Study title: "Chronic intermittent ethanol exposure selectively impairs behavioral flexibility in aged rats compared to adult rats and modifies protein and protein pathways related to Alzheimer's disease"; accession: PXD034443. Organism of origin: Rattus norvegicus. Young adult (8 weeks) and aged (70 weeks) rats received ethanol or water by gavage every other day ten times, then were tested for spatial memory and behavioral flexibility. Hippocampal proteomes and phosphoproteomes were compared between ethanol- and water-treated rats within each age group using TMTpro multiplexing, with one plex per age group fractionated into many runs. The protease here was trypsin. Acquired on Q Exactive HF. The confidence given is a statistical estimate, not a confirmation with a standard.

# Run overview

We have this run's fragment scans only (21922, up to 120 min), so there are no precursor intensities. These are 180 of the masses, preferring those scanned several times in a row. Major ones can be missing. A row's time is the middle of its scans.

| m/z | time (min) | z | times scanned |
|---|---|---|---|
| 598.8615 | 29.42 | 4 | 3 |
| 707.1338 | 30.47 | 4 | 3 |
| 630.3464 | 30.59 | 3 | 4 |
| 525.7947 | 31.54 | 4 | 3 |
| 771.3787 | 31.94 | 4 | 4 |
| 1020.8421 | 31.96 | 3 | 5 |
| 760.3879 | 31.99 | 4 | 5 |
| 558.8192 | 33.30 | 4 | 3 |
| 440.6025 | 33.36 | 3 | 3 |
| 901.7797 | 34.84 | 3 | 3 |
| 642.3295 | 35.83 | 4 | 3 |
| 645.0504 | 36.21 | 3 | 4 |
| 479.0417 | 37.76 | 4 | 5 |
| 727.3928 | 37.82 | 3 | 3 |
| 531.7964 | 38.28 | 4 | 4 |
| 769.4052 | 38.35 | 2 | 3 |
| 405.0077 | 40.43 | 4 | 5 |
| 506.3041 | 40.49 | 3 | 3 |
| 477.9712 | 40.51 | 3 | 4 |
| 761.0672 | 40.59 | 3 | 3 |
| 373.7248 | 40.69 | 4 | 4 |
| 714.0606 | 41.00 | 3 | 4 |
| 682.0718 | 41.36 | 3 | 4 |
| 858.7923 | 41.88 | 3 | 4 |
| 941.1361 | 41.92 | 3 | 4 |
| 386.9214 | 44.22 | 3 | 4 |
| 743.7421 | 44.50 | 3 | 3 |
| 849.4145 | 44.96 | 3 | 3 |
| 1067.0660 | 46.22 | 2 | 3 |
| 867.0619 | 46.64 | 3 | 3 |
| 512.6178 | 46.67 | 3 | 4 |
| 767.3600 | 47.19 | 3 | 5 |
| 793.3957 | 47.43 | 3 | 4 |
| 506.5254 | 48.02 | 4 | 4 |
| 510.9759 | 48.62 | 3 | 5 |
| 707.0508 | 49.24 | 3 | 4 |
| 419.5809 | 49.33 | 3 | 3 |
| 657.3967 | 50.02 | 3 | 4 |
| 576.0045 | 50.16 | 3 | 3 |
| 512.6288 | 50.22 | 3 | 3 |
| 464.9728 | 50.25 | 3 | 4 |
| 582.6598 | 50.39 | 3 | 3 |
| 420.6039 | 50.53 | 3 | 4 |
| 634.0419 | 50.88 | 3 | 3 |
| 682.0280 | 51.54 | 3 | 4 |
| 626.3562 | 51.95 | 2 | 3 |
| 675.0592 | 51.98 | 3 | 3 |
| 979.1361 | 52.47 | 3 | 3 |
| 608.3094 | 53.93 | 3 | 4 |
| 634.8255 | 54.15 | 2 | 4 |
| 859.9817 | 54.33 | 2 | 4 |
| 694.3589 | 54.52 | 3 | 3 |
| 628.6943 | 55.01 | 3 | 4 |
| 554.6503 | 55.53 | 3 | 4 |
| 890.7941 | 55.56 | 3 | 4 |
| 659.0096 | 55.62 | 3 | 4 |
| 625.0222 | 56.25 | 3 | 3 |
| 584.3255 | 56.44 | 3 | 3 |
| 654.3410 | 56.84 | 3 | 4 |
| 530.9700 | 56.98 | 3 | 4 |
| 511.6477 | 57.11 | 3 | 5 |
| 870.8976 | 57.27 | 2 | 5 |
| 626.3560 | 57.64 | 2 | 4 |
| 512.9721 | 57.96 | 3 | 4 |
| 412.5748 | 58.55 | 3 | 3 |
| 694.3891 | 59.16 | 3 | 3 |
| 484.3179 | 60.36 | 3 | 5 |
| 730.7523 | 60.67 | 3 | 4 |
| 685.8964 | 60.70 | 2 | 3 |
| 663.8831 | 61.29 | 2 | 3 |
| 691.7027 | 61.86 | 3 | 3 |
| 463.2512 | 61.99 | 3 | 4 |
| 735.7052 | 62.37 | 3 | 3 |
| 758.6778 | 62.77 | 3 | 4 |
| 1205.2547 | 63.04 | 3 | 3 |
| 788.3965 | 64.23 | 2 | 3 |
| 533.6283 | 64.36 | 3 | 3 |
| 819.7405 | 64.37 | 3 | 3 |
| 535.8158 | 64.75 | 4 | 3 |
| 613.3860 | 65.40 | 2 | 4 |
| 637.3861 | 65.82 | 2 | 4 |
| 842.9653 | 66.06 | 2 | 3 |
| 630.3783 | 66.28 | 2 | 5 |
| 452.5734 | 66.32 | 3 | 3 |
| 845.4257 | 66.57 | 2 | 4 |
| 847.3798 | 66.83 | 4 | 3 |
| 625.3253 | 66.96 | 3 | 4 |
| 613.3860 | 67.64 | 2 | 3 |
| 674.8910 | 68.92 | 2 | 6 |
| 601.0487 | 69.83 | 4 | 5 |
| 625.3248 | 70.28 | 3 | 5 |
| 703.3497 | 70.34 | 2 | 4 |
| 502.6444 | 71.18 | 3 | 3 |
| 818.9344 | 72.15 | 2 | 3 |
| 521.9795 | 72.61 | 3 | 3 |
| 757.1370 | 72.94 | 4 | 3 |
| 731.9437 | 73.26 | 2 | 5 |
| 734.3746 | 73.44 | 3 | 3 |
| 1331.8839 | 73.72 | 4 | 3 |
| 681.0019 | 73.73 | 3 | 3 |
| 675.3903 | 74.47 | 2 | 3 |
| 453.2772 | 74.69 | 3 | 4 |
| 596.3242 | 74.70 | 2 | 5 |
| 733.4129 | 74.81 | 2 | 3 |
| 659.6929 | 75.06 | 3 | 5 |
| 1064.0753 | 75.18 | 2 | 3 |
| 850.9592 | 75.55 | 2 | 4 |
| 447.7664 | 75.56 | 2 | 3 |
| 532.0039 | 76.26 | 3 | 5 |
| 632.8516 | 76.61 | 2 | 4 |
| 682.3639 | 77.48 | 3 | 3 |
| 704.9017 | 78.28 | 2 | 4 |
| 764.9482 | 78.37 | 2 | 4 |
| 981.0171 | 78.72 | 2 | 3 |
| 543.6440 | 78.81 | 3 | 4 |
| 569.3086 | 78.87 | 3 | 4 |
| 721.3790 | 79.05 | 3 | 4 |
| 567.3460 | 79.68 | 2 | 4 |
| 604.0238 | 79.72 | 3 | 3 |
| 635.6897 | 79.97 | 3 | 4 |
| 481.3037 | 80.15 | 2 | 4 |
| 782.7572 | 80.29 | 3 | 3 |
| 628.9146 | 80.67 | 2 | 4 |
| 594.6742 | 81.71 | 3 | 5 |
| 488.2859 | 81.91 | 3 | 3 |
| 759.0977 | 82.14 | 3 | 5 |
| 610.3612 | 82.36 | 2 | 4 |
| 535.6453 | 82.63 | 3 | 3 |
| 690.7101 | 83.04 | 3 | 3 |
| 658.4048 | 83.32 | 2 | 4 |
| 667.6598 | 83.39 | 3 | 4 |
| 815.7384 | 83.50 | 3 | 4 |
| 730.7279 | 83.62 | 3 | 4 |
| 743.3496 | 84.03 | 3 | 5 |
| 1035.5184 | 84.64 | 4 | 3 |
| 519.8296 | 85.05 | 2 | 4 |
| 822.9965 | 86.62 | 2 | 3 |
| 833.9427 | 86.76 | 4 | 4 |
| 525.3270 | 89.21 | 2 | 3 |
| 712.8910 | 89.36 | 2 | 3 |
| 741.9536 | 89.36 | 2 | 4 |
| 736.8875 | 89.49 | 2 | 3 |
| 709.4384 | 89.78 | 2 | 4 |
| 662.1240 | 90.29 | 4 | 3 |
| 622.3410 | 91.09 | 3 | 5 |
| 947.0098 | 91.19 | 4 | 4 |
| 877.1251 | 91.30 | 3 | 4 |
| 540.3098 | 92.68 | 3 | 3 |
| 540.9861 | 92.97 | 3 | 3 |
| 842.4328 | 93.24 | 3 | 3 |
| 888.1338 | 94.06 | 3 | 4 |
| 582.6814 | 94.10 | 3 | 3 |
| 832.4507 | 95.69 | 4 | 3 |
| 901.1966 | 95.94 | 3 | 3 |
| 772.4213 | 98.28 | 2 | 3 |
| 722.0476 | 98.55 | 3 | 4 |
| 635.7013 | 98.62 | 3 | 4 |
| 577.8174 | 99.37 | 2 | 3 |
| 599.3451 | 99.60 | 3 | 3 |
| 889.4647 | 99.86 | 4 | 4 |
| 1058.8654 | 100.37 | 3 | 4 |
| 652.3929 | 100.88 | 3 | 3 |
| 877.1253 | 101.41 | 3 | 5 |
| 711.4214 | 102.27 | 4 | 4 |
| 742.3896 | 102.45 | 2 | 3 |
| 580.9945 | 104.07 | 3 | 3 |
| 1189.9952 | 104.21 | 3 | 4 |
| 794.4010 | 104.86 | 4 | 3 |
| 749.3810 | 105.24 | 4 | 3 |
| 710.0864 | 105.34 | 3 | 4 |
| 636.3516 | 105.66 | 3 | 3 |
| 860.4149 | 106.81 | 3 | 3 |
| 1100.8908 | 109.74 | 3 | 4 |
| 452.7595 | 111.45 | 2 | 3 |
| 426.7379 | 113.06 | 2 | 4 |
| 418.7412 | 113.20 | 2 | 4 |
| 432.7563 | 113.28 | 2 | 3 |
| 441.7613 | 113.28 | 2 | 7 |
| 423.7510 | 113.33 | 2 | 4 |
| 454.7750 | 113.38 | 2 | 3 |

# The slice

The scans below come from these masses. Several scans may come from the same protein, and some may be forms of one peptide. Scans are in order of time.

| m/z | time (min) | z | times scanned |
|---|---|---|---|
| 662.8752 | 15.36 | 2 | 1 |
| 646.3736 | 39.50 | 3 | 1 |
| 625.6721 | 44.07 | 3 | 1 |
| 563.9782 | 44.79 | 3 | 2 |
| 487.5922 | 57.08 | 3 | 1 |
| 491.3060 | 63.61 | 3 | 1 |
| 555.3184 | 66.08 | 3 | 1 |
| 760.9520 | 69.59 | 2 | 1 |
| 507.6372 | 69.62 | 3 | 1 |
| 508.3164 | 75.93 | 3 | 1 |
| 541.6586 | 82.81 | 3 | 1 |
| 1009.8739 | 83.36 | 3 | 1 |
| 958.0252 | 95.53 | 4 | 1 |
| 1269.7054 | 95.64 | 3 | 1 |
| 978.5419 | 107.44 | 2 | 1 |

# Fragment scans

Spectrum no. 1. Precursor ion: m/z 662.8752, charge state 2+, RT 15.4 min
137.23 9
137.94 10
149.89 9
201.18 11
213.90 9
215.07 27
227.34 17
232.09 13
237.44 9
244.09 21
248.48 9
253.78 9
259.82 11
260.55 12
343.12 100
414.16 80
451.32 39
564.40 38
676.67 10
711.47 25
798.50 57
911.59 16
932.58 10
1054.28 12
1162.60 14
Proposed peptide: [+42.0106]-GDQALSFLK[+304.2071] (confidence 0.99)
Source protein: ADP/ATP translocase 1 (Slc25a4, Q05962)
What each peak is:
ion	m/z
b2+	215.07
internal DQ	244.09
b3+	343.12
b4+	414.16
y1+	451.32
y2+	564.40
y3+	711.47
y4+	798.50
y5+	911.59

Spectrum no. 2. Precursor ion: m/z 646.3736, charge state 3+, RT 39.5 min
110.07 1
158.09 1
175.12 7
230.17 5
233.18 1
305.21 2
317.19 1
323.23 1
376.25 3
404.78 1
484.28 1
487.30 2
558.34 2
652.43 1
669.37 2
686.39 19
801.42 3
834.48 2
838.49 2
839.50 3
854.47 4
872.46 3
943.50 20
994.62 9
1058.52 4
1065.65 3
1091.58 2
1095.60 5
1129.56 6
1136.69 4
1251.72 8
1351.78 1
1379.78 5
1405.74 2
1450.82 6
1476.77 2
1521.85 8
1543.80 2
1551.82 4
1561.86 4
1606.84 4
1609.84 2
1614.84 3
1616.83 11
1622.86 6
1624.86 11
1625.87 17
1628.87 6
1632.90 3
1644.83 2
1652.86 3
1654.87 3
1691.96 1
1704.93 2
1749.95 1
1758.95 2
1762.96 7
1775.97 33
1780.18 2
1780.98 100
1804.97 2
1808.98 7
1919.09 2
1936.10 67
Proposed peptide: [+304.2071]-AK[+304.2071]ADAADQAAVAAR (confidence 0.99)
Source protein: Junctophilin (Jph1, A6JF93)
What each peak is:
ion	m/z
y1-NH3+	158.09
y1+	175.12
tag ion	305.21
y3+	317.19
b1+	376.25
b2++	404.78
y5+	487.30
y6+	558.34
y7-NH3+	669.37
y7+	686.39
y8+	801.42
y9+	872.46
y10+	943.50
b4+	994.62
y11+	1058.52
b5+	1065.65
y12+	1129.56
b6+	1136.69
b7+	1251.72
a8+	1351.78
b8+	1379.78
b9+	1450.82
b10+	1521.85
y13+	1561.86
b12+	1691.96

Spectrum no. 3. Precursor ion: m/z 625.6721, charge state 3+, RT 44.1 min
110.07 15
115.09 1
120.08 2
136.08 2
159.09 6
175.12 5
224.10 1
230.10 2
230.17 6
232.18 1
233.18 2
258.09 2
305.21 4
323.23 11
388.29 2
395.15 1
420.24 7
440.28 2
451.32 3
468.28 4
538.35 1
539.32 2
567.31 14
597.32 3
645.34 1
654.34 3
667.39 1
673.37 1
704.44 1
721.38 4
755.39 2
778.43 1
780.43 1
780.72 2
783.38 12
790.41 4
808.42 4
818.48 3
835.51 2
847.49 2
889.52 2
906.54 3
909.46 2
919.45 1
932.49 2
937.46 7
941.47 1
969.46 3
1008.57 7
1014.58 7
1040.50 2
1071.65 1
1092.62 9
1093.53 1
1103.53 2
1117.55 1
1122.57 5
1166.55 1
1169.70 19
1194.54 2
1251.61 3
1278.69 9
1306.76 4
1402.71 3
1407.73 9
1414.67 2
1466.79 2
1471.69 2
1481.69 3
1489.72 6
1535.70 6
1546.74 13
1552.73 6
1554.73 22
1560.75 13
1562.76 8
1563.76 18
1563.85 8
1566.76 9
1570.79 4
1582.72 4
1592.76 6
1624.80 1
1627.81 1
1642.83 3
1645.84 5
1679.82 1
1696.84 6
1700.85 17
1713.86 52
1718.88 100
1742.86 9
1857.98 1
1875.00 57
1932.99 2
Proposed peptide: [+304.2071]-YEGEWANNK[+304.2071]R (confidence 0.90)
Source protein: Junctophilin (Jph1, A6JF93)
What each peak is:
ion	m/z
immonium Y	136.08
immonium W	159.09
y1+	175.12
tag ion	305.21
a1+	440.28
b1+	468.28
b2+	597.32
b3+	654.34
y3-NH3+	704.44
a4+	755.39
b4+	783.38
y4-NH3+	818.48
y4+	835.51
y5-NH3+	889.52
y5+	906.54
a5+	941.47
b5+	969.46
b6+	1040.50
y6+	1092.62
y8+	1278.69
y9+	1407.73
precursor+	1875.00

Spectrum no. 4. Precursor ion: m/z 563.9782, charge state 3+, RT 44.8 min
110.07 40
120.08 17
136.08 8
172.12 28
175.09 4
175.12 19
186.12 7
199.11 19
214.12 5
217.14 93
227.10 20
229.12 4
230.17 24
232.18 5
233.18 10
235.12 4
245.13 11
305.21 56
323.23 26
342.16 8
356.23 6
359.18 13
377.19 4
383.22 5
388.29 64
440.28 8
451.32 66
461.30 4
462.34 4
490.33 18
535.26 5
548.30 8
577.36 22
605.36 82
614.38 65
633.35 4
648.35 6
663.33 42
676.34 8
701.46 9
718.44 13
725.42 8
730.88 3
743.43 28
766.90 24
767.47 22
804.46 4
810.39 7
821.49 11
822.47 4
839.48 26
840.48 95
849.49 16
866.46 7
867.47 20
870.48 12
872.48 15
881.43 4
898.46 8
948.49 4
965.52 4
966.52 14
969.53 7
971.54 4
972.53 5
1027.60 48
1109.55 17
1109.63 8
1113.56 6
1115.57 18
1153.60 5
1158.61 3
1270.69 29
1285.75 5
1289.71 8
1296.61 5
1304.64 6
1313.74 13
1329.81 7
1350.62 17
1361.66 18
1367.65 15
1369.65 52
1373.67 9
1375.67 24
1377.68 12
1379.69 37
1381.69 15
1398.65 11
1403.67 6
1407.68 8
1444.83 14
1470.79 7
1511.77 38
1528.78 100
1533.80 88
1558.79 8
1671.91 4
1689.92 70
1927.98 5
Proposed peptide: no peptide assigned

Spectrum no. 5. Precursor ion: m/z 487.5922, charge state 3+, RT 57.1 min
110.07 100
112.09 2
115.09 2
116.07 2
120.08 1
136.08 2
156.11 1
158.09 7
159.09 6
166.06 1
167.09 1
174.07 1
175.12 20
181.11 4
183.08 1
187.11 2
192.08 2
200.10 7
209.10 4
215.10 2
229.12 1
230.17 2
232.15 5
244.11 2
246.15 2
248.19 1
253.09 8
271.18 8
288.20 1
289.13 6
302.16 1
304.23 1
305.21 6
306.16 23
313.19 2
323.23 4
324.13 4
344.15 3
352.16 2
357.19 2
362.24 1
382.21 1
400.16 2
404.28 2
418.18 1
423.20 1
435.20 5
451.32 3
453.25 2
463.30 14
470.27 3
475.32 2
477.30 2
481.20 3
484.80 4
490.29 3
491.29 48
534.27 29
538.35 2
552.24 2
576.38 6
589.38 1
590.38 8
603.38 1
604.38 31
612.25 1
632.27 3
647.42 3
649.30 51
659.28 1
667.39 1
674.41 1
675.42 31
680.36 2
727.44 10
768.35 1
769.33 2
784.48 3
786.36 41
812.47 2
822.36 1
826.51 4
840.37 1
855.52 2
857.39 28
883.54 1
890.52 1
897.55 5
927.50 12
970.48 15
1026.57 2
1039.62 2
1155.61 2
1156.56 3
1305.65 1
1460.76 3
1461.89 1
Proposed peptide: [+304.2071]-WIAHDVEMR (confidence 0.99)
Source protein: Gigaxonin (Gan, A6IZH1)
What each peak is:
ion	m/z
immonium H	110.07
immonium R-NH3	112.09
y1-NH3+	158.09
immonium W	159.09
y1+	175.12
internal AH-CO	181.11
internal DV-CO	187.11
internal AH	209.10
internal DV	215.10
internal VE	229.12
internal HD	253.09
y2-NH3+	289.13
tag ion	305.21
y2+	306.16
internal AHD	324.13
internal DVE	344.15
internal HDV	352.16
y3-NH3+	418.18
internal AHDV	423.20
y3+	435.20
a1+	463.30
internal HDVE	481.20
b1+	491.29
y4+	534.27
a2+	576.38
b2+	604.38
y5-NH3+	632.27
a3+	647.42
y5+	649.30
b3+	675.42
y6-H2O+	768.35
y6-NH3+	769.33
a4+	784.48
y6+	786.36
b4+	812.47
y7-NH3+	840.37
y7+	857.39
b5+	927.50
y8+	970.48
b6+	1026.57
b7+	1155.61
precursor+	1460.76

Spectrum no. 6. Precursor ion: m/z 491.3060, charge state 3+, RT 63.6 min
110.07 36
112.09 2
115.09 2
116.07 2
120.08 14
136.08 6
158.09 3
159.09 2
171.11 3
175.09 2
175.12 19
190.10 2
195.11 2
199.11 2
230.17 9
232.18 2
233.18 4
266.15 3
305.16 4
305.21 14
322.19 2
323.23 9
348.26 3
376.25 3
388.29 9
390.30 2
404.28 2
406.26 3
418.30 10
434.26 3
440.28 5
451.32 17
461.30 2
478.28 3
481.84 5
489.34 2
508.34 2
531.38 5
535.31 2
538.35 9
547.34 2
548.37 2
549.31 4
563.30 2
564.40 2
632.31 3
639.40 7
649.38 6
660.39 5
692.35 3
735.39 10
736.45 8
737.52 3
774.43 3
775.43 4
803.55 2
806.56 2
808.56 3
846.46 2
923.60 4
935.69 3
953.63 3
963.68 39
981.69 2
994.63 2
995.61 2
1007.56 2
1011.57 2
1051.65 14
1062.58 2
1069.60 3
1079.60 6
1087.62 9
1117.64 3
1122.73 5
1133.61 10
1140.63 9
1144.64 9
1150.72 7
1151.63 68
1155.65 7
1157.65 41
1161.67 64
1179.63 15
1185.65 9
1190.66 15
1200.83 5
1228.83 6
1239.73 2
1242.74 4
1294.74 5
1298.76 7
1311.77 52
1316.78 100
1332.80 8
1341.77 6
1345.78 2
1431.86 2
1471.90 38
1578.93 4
Proposed peptide: [+304.2071]-K[+304.2071]WAGVFR (confidence 0.90)
Source protein: Exocyst complex component (Exoc6b, A0ABK0M2U2)
What each peak is:
ion	m/z
immonium R-NH3	112.09
immonium F	120.08
y1-NH3+	158.09
immonium W	159.09
y1+	175.12
y2-NH3+	305.16
tag ion	305.21
y2+	322.19
y4+	478.28
y5+	549.31
y6+	735.39
precursor++	736.45
b1+	737.52
b2+	923.60
b3+	994.63
b4+	1051.65
a5+	1122.73
b5+	1150.72
precursor+	1471.90

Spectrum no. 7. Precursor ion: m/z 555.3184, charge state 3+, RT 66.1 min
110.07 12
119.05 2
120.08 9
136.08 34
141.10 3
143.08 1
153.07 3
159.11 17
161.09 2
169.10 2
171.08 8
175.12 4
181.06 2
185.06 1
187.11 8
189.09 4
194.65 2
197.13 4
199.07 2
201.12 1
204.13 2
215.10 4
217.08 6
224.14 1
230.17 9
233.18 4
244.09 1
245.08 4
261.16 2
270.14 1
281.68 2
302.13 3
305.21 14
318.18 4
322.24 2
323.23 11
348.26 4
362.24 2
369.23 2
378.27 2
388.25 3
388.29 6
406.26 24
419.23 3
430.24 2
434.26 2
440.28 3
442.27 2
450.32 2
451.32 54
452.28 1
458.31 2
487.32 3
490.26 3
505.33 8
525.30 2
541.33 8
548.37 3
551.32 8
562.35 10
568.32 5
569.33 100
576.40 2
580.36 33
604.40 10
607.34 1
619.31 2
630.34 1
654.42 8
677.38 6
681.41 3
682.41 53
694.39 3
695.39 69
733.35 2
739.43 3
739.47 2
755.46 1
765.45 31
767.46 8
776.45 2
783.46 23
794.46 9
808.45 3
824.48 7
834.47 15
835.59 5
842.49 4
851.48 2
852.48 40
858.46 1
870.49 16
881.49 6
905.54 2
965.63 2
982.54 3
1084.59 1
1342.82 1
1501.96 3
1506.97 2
Proposed peptide: [+304.2071]-TYLTSVDEK[+304.2071] (confidence 0.99)
Source protein: Apolipoprotein C-II (Apoc2, G3V8D4)
What each peak is:
ion	m/z
immonium Y	136.08
internal SV-CO	159.11
internal TS-CO	161.09
internal SV-H2O	169.10
internal TS-H2O	171.08
internal SV	187.11
internal TS	189.09
internal VD	215.10
internal DE-CO	217.08
internal DE	245.08
y2-H2O++	281.68
internal SVD	302.13
tag ion	305.21
a1+	378.27
b1+	406.26
y1+	451.32
a2+	541.33
b2-H2O+	551.32
y2-H2O+	562.35
b2+	569.33
y2+	580.36
a3+	654.42
y3-H2O+	677.38
b3+	682.41
y3+	695.39
a4+	755.46
b4-H2O+	765.45
y4-H2O+	776.45
b4+	783.46
y4+	794.46
a5+	842.49
b5-H2O+	852.48
b5+	870.49
y5+	881.49
y6+	982.54
b7+	1084.59

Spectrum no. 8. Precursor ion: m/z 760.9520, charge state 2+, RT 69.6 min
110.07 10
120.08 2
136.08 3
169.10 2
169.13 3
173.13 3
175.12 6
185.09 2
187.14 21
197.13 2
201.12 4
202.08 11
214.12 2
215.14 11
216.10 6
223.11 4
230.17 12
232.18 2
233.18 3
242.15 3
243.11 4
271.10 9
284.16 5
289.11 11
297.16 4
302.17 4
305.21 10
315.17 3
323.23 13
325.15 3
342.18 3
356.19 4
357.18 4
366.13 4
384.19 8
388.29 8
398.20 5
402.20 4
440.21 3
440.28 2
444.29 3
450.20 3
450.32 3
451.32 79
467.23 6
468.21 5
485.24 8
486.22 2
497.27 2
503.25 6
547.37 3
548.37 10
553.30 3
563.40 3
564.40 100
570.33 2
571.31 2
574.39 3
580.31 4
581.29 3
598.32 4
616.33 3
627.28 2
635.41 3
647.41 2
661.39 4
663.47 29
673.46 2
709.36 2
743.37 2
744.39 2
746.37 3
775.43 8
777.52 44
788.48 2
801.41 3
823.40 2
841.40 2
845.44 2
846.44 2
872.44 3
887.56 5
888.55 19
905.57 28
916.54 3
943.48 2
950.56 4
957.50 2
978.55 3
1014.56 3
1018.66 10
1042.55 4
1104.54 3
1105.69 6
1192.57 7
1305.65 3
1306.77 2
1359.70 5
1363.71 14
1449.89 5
Proposed peptide: TLSNSLQNVIK[+304.2071] (confidence 0.99)
Source protein: Exocyst complex component (Exoc6b, A0ABK0M2U2)
What each peak is:
ion	m/z
internal LS-CO	173.13
a2+	187.14
b2-H2O+	197.13
internal LS	201.12
internal SN	202.08
internal NV	214.12
b2+	215.14
internal LQ	242.15
internal QN	243.11
internal SNS-H2O	271.10
b3-H2O+	284.16
internal SNS	289.11
internal LSN-H2O	297.16
b3+	302.17
tag ion	305.21
internal LSN	315.17
internal QNV	342.18
internal LQN	356.19
b4-H2O+	398.20
internal LSNS	402.20
y1+	451.32
b5-H2O+	485.24
b5-NH3+	486.22
b5+	503.25
y2+	564.40
b6-H2O+	598.32
b6+	616.33
y3+	663.47
b7+	744.39
y4+	777.52
b8-NH3+	841.40
y5-NH3+	888.55
y5+	905.57
b9+	957.50
y6+	1018.66
y7+	1105.69
y9+	1306.77

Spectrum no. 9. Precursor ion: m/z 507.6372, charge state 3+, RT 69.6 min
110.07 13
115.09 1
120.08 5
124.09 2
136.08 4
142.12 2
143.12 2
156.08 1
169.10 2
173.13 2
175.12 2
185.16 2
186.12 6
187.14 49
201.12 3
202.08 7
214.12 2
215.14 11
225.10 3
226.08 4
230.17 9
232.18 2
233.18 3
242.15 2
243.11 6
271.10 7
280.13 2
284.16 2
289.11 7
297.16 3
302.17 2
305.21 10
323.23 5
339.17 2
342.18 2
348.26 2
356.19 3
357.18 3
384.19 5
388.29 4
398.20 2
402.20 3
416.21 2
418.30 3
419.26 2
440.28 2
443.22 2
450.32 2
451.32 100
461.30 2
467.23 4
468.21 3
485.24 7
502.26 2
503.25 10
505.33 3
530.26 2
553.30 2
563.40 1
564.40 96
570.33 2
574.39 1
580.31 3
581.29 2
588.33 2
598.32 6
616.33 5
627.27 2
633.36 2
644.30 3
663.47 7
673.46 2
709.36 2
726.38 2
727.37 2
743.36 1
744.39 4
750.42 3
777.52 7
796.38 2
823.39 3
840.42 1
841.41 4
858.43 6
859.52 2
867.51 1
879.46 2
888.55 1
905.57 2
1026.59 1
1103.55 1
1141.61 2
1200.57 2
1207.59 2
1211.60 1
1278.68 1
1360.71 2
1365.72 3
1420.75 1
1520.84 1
Same neutral mass as scan 8, in a different charge state and at about the same time. The peaks in common include scan 8's b5+, b6+, b7+, y1+, y2+, y3+, y4+ and y5+.
Proposed peptide: TLSNSLQNVIK[+304.2071] (confidence 0.99)
Source protein: Exocyst complex component (Exoc6b, A0ABK0M2U2)
What each peak is:
ion	m/z
internal LS-CO	173.13
internal NV-CO	186.12
a2+	187.14
internal LS	201.12
internal SN	202.08
internal NV	214.12
b2+	215.14
internal LQ	242.15
internal QN	243.11
internal SNS-H2O	271.10
b3-H2O+	284.16
internal SNS	289.11
b3+	302.17
tag ion	305.21
internal QNV	342.18
internal LQN	356.19
b4-H2O+	398.20
internal LSNS	402.20
b4+	416.21
internal NSLQ	443.22
y1+	451.32
b5-H2O+	485.24
b5+	503.25
y2+	564.40
a6+	588.33
b6-H2O+	598.32
b6+	616.33
y3+	663.47
b7-H2O+	726.38
b7-NH3+	727.37
b7+	744.39
y4+	777.52
b8-H2O+	840.42
b8-NH3+	841.41
b8+	858.43
y5-NH3+	888.55
y5+	905.57

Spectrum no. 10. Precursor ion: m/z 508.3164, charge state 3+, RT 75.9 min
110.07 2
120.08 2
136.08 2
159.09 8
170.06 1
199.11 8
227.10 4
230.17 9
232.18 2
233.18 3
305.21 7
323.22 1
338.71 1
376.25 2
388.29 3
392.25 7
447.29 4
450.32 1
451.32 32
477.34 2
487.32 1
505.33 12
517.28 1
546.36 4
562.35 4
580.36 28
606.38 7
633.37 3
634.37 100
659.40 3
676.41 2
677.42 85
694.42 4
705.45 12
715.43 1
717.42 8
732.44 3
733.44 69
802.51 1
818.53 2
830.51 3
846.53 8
Proposed peptide: [+304.2071]-SLEVIPEK[+304.2071] (confidence 0.99)
Source protein: Phosphoinositide phospholipase C (Plcl2, F1M324)
What each peak is:
ion	m/z
internal PE-CO	199.11
internal PE	227.10
tag ion	305.21
b1+	392.25
y1+	451.32
a2+	477.34
b2-H2O+	487.32
b2+	505.33
y2-H2O+	562.35
y2+	580.36
a3+	606.38
b3+	634.37
y3-H2O+	659.40
y3+	677.42
a4+	705.45
b4-H2O+	715.43
b4+	733.44
a5+	818.53
b5+	846.53

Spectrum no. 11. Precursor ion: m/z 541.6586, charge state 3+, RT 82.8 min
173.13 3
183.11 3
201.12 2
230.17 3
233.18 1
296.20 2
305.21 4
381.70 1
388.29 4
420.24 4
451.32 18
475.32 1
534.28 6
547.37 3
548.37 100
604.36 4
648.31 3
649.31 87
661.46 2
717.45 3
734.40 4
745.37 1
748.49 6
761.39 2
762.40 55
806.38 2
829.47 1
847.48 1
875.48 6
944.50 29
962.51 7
Proposed peptide: [+304.2071]-DNDLISLPK[+304.2071] (confidence 0.99)
Source protein: Ras suppressor protein 1 (Rsu1, A0A8I5ZQM5)
What each peak is:
ion	m/z
internal IS-CO	173.13
internal IS-H2O	183.11
internal IS	201.12
tag ion	305.21
b1+	420.24
y1+	451.32
b2+	534.28
y2+	548.37
b3+	649.31
y3+	661.46
a4+	734.40
b4-NH3+	745.37
y4+	748.49
b4+	762.40
a5+	847.48
b5+	875.48
b6-H2O+	944.50
b6+	962.51

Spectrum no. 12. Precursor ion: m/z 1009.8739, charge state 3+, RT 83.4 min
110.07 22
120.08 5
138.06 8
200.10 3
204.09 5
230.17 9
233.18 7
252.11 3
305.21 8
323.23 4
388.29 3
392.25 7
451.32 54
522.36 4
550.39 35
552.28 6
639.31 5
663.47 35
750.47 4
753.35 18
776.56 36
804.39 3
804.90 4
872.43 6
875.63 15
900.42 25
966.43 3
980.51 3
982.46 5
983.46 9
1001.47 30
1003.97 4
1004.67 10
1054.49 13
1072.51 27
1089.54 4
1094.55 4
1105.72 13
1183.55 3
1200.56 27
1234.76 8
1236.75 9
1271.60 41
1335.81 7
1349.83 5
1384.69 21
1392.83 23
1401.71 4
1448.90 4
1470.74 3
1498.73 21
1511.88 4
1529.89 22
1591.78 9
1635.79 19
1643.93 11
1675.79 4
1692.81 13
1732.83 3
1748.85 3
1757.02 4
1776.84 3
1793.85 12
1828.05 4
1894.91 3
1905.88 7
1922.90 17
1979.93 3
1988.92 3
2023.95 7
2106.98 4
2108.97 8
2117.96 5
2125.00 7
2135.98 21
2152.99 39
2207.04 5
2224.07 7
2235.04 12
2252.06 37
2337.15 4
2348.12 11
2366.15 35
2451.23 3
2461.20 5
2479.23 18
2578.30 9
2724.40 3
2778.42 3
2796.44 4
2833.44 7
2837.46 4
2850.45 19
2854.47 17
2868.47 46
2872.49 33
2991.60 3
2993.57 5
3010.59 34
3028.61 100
Proposed peptide: [+304.2071]-SC[+57.0215]SNFTAQALNHGTETEVLLVK[+304.2071] (confidence 0.99)
Source protein: Tripartite motif-containing protein 2 (Trim2, D3ZQG6)
What each peak is:
ion	m/z
immonium H	110.07
immonium F	120.08
internal AQ	200.10
internal NH	252.11
tag ion	305.21
b1+	392.25
y1+	451.32
y2+	550.39
b2+	552.28
b3+	639.31
y3+	663.47
b4+	753.35
y4+	776.56
a5+	872.43
y5+	875.63
b5+	900.42
b6-H2O+	983.46
b6+	1001.47
b16-NH3++	1003.97
y6+	1004.67
b7-H2O+	1054.49
b7+	1072.51
y7+	1105.72
b8-NH3+	1183.55
b8+	1200.56
y8+	1234.76
b9+	1271.60
y9+	1335.81
b10+	1384.69
y10+	1392.83
a11+	1470.74
b11+	1498.73
y11-H2O+	1511.88
y11+	1529.89
b12+	1635.79
y12+	1643.93
b13-NH3+	1675.79
b13+	1692.81
y13+	1757.02
b14-NH3+	1776.84
b14+	1793.85
y14+	1828.05
a15+	1894.91
b15-NH3+	1905.88
b15+	1922.90
b16+	2023.95
a17+	2125.00
b17-NH3+	2135.98
b17+	2152.99
a18+	2224.07
b18-NH3+	2235.04
b18+	2252.06
b19-NH3+	2348.12
b20-NH3+	2461.20

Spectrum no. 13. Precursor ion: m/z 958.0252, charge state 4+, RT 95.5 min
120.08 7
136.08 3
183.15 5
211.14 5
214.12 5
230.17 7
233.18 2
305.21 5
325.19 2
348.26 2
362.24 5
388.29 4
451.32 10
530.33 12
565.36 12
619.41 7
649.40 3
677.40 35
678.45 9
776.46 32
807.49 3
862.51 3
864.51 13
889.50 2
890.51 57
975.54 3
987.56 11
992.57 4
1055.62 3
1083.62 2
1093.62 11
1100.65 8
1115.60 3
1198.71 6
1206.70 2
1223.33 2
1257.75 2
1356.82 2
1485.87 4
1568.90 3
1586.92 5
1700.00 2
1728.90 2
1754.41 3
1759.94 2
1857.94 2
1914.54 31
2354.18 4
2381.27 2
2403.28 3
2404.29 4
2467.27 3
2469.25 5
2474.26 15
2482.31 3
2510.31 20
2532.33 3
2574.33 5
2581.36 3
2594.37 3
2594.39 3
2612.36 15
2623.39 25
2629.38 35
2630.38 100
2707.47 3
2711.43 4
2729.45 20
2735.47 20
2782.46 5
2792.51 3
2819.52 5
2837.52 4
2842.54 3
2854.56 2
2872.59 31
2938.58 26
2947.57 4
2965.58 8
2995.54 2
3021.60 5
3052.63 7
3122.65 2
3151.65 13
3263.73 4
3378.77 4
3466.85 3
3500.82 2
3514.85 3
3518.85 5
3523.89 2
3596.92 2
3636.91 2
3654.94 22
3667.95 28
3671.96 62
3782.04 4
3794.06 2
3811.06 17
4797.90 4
Proposed peptide: [+304.2071]-GPAFVNPLVPENK[+304.2071]EEEELITQGELNK[+304.2071] + a sodium ion in place of a proton (+21.982 Da) (site open) (confidence 0.90)
Source protein: Acyl-CoA thioesterase 9 (Acot9, F7ETS0)
What each peak is:
ion	m/z
immonium F	120.08
internal PL-CO	183.15
internal PL	211.14
internal VN	214.12
tag ion	305.21
internal NPL	325.19
b1+	362.24
y1+	451.32
b3+	530.33
y2+	565.36
a4+	649.40
b4+	677.40
y3+	678.45
b5+	776.46
y4+	807.49
a6+	862.51
y5+	864.51
b6+	890.51
y6-NH3+	975.54
b7+	987.56
y6+	992.57
b8-NH3+	1083.62
y7+	1093.62
b8+	1100.65
y8+	1206.70
y12+	1728.90
y13+	1857.94
b16+	2381.27
y15+	2404.29
a17+	2482.31
b17+	2510.31
y17-H2O+	2612.36
b18+	2623.39
y17+	2630.38
y18-H2O+	2711.43
y18+	2729.45
b20-H2O+	2819.52
b20+	2837.52
y19+	2842.54
b21-H2O+	2947.57
b21+	2965.58
b23+	3151.65
b25+	3378.77

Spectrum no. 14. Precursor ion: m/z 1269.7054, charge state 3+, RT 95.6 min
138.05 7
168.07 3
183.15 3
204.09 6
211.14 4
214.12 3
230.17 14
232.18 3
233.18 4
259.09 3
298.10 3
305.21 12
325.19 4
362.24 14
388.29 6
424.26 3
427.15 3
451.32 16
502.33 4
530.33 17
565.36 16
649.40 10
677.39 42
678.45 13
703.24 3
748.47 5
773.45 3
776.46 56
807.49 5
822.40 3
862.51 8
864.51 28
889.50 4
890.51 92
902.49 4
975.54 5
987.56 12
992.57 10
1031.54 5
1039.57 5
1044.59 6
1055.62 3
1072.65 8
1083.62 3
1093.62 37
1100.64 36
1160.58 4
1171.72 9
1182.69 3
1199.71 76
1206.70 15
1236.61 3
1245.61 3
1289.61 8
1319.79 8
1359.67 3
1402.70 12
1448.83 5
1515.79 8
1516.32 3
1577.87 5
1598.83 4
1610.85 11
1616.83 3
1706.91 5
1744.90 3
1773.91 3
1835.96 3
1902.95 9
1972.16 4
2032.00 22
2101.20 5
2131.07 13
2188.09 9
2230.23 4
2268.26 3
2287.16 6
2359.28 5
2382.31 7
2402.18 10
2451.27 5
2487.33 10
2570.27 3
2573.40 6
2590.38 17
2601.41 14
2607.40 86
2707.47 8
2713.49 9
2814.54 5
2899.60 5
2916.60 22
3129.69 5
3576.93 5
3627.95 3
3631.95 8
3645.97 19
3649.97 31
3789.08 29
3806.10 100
Relative to scan 13, this peptide measures about 21.98 Da lighter. Shared peaks include scan 13's y1+, y2+, y3+, y4+, y5+, y6+, y7+ and y8+. Shifted by that mass: that scan's b16+ to 2359.28, b18+ to 2601.41, b23+ to 3129.69, y12+ to 1706.91, y13+ to 1835.96.
Proposed peptide: [+304.2071]-GPAFVNPLVPENK[+304.2071]EEEELITQGELNK[+304.2071] (confidence 0.99)
Source protein: Acyl-CoA thioesterase 9 (Acot9, F7ETS0)
What each peak is:
ion	m/z
internal PL-CO	183.15
internal PL	211.14
internal VN	214.12
internal EE	259.09
tag ion	305.21
internal NPL	325.19
b1+	362.24
internal VNPL	424.26
y1+	451.32
a3+	502.33
b3+	530.33
y2+	565.36
a4+	649.40
b4+	677.39
y3+	678.45
a5+	748.47
internal PENK[+304.2071]	773.45
b5+	776.46
y4+	807.49
a6+	862.51
y5+	864.51
b6+	890.51
internal PENK[+304.2071]E	902.49
y6-NH3+	975.54
b7+	987.56
y6+	992.57
internal PENK[+304.2071]EE	1031.54
a8+	1072.65
b8-NH3+	1083.62
y7+	1093.62
b8+	1100.64
a9+	1171.72
b9-NH3+	1182.69
b9+	1199.71
y8+	1206.70
y9+	1319.79
y10+	1448.83
y21++	1516.32
y11+	1577.87
y12+	1706.91
y13+	1835.96
b13+	1972.16
b14+	2101.20
b15+	2230.23
y14+	2268.26
b16+	2359.28
y15+	2382.31
y17-H2O+	2590.38
b18+	2601.41
y18+	2707.47
y20-H2O+	2899.60
b23+	3129.69

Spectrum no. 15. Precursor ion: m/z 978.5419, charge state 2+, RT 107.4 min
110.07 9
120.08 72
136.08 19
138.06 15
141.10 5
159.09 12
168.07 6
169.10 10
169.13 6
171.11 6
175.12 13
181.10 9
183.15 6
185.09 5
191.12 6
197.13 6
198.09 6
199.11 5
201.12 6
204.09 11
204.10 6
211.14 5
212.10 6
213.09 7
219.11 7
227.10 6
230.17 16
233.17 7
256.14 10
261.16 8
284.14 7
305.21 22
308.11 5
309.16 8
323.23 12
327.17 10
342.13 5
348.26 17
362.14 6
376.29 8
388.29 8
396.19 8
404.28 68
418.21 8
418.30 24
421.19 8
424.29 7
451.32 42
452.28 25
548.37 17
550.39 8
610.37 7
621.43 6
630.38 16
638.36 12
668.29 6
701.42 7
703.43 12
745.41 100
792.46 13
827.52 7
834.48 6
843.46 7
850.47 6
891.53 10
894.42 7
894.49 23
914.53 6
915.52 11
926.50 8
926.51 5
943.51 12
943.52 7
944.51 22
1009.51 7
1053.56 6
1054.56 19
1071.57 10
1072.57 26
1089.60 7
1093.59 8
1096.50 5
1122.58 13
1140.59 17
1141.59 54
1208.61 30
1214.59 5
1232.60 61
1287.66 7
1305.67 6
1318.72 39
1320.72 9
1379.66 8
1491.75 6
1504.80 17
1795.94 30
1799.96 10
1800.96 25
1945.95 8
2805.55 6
Proposed peptide: [+304.2071]-FWPVLDATFVMVAR (confidence 0.90)
Source protein: Acyl-CoA thioesterase 9 (Acot9, F7ETS0)
What each peak is:
ion	m/z
immonium F	120.08
immonium W	159.09
y1+	175.12
tag ion	305.21
a1+	424.29
b1+	452.28
a2+	610.37
b2+	638.36
b4+	834.48
y8+	894.49
y9+	1009.51
y12+	1318.72
y13+	1504.80

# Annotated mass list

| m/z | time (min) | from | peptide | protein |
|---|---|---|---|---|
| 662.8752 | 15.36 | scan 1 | [+42.0106]-GDQALSFLK[+304.2071] | Slc25a4 |
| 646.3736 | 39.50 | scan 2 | [+304.2071]-AK[+304.2071]ADAADQAAVAAR | Jph1 |
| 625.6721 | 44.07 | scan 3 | [+304.2071]-YEGEWANNK[+304.2071]R | Jph1 |
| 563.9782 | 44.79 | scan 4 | unknown | - |
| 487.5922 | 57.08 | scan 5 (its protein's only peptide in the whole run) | [+304.2071]-WIAHDVEMR | Gan (rests on one peptide) |
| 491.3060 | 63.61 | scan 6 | [+304.2071]-K[+304.2071]WAGVFR | Exoc6b |
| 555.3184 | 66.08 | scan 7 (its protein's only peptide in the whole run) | [+304.2071]-TYLTSVDEK[+304.2071] | Apoc2 (rests on one peptide) |
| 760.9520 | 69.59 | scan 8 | TLSNSLQNVIK[+304.2071] | Exoc6b |
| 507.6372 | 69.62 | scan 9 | TLSNSLQNVIK[+304.2071] | Exoc6b |
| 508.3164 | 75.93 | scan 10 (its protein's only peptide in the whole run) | [+304.2071]-SLEVIPEK[+304.2071] | Plcl2 (rests on one peptide) |
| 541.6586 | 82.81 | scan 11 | [+304.2071]-DNDLISLPK[+304.2071] | Rsu1 |
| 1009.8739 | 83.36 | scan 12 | [+304.2071]-SC[+57.0215]SNFTAQALNHGTETEVLLVK[+304.2071] | Trim2 |
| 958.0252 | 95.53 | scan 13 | [+304.2071]-GPAFVNPLVPENK[+304.2071]EEEELITQGELNK[+304.2071] with a sodium ion in place of a proton (+21.982 Da); the site is not settled | Acot9 |
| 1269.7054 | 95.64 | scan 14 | [+304.2071]-GPAFVNPLVPENK[+304.2071]EEEELITQGELNK[+304.2071] | Acot9 |
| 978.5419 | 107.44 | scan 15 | [+304.2071]-FWPVLDATFVMVAR | Acot9 |

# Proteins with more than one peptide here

- Scans 2 and 3: 2 peptides of Junctophilin (Jph1, A6JF93). These scans cover residues 304-313 and 386-399 of its 660 residues.
- Scans 6, 8 and 9: 2 peptides of Exocyst complex component (Exoc6b, A0ABK0M2U2). These scans cover residues 439-445 and 536-546 of its 814 residues.
- Scans 13, 14 and 15: 2 peptides of Acyl-CoA thioesterase 9 (Acot9, F7ETS0). These scans cover residues 199-212 and 218-243 of its 445 residues.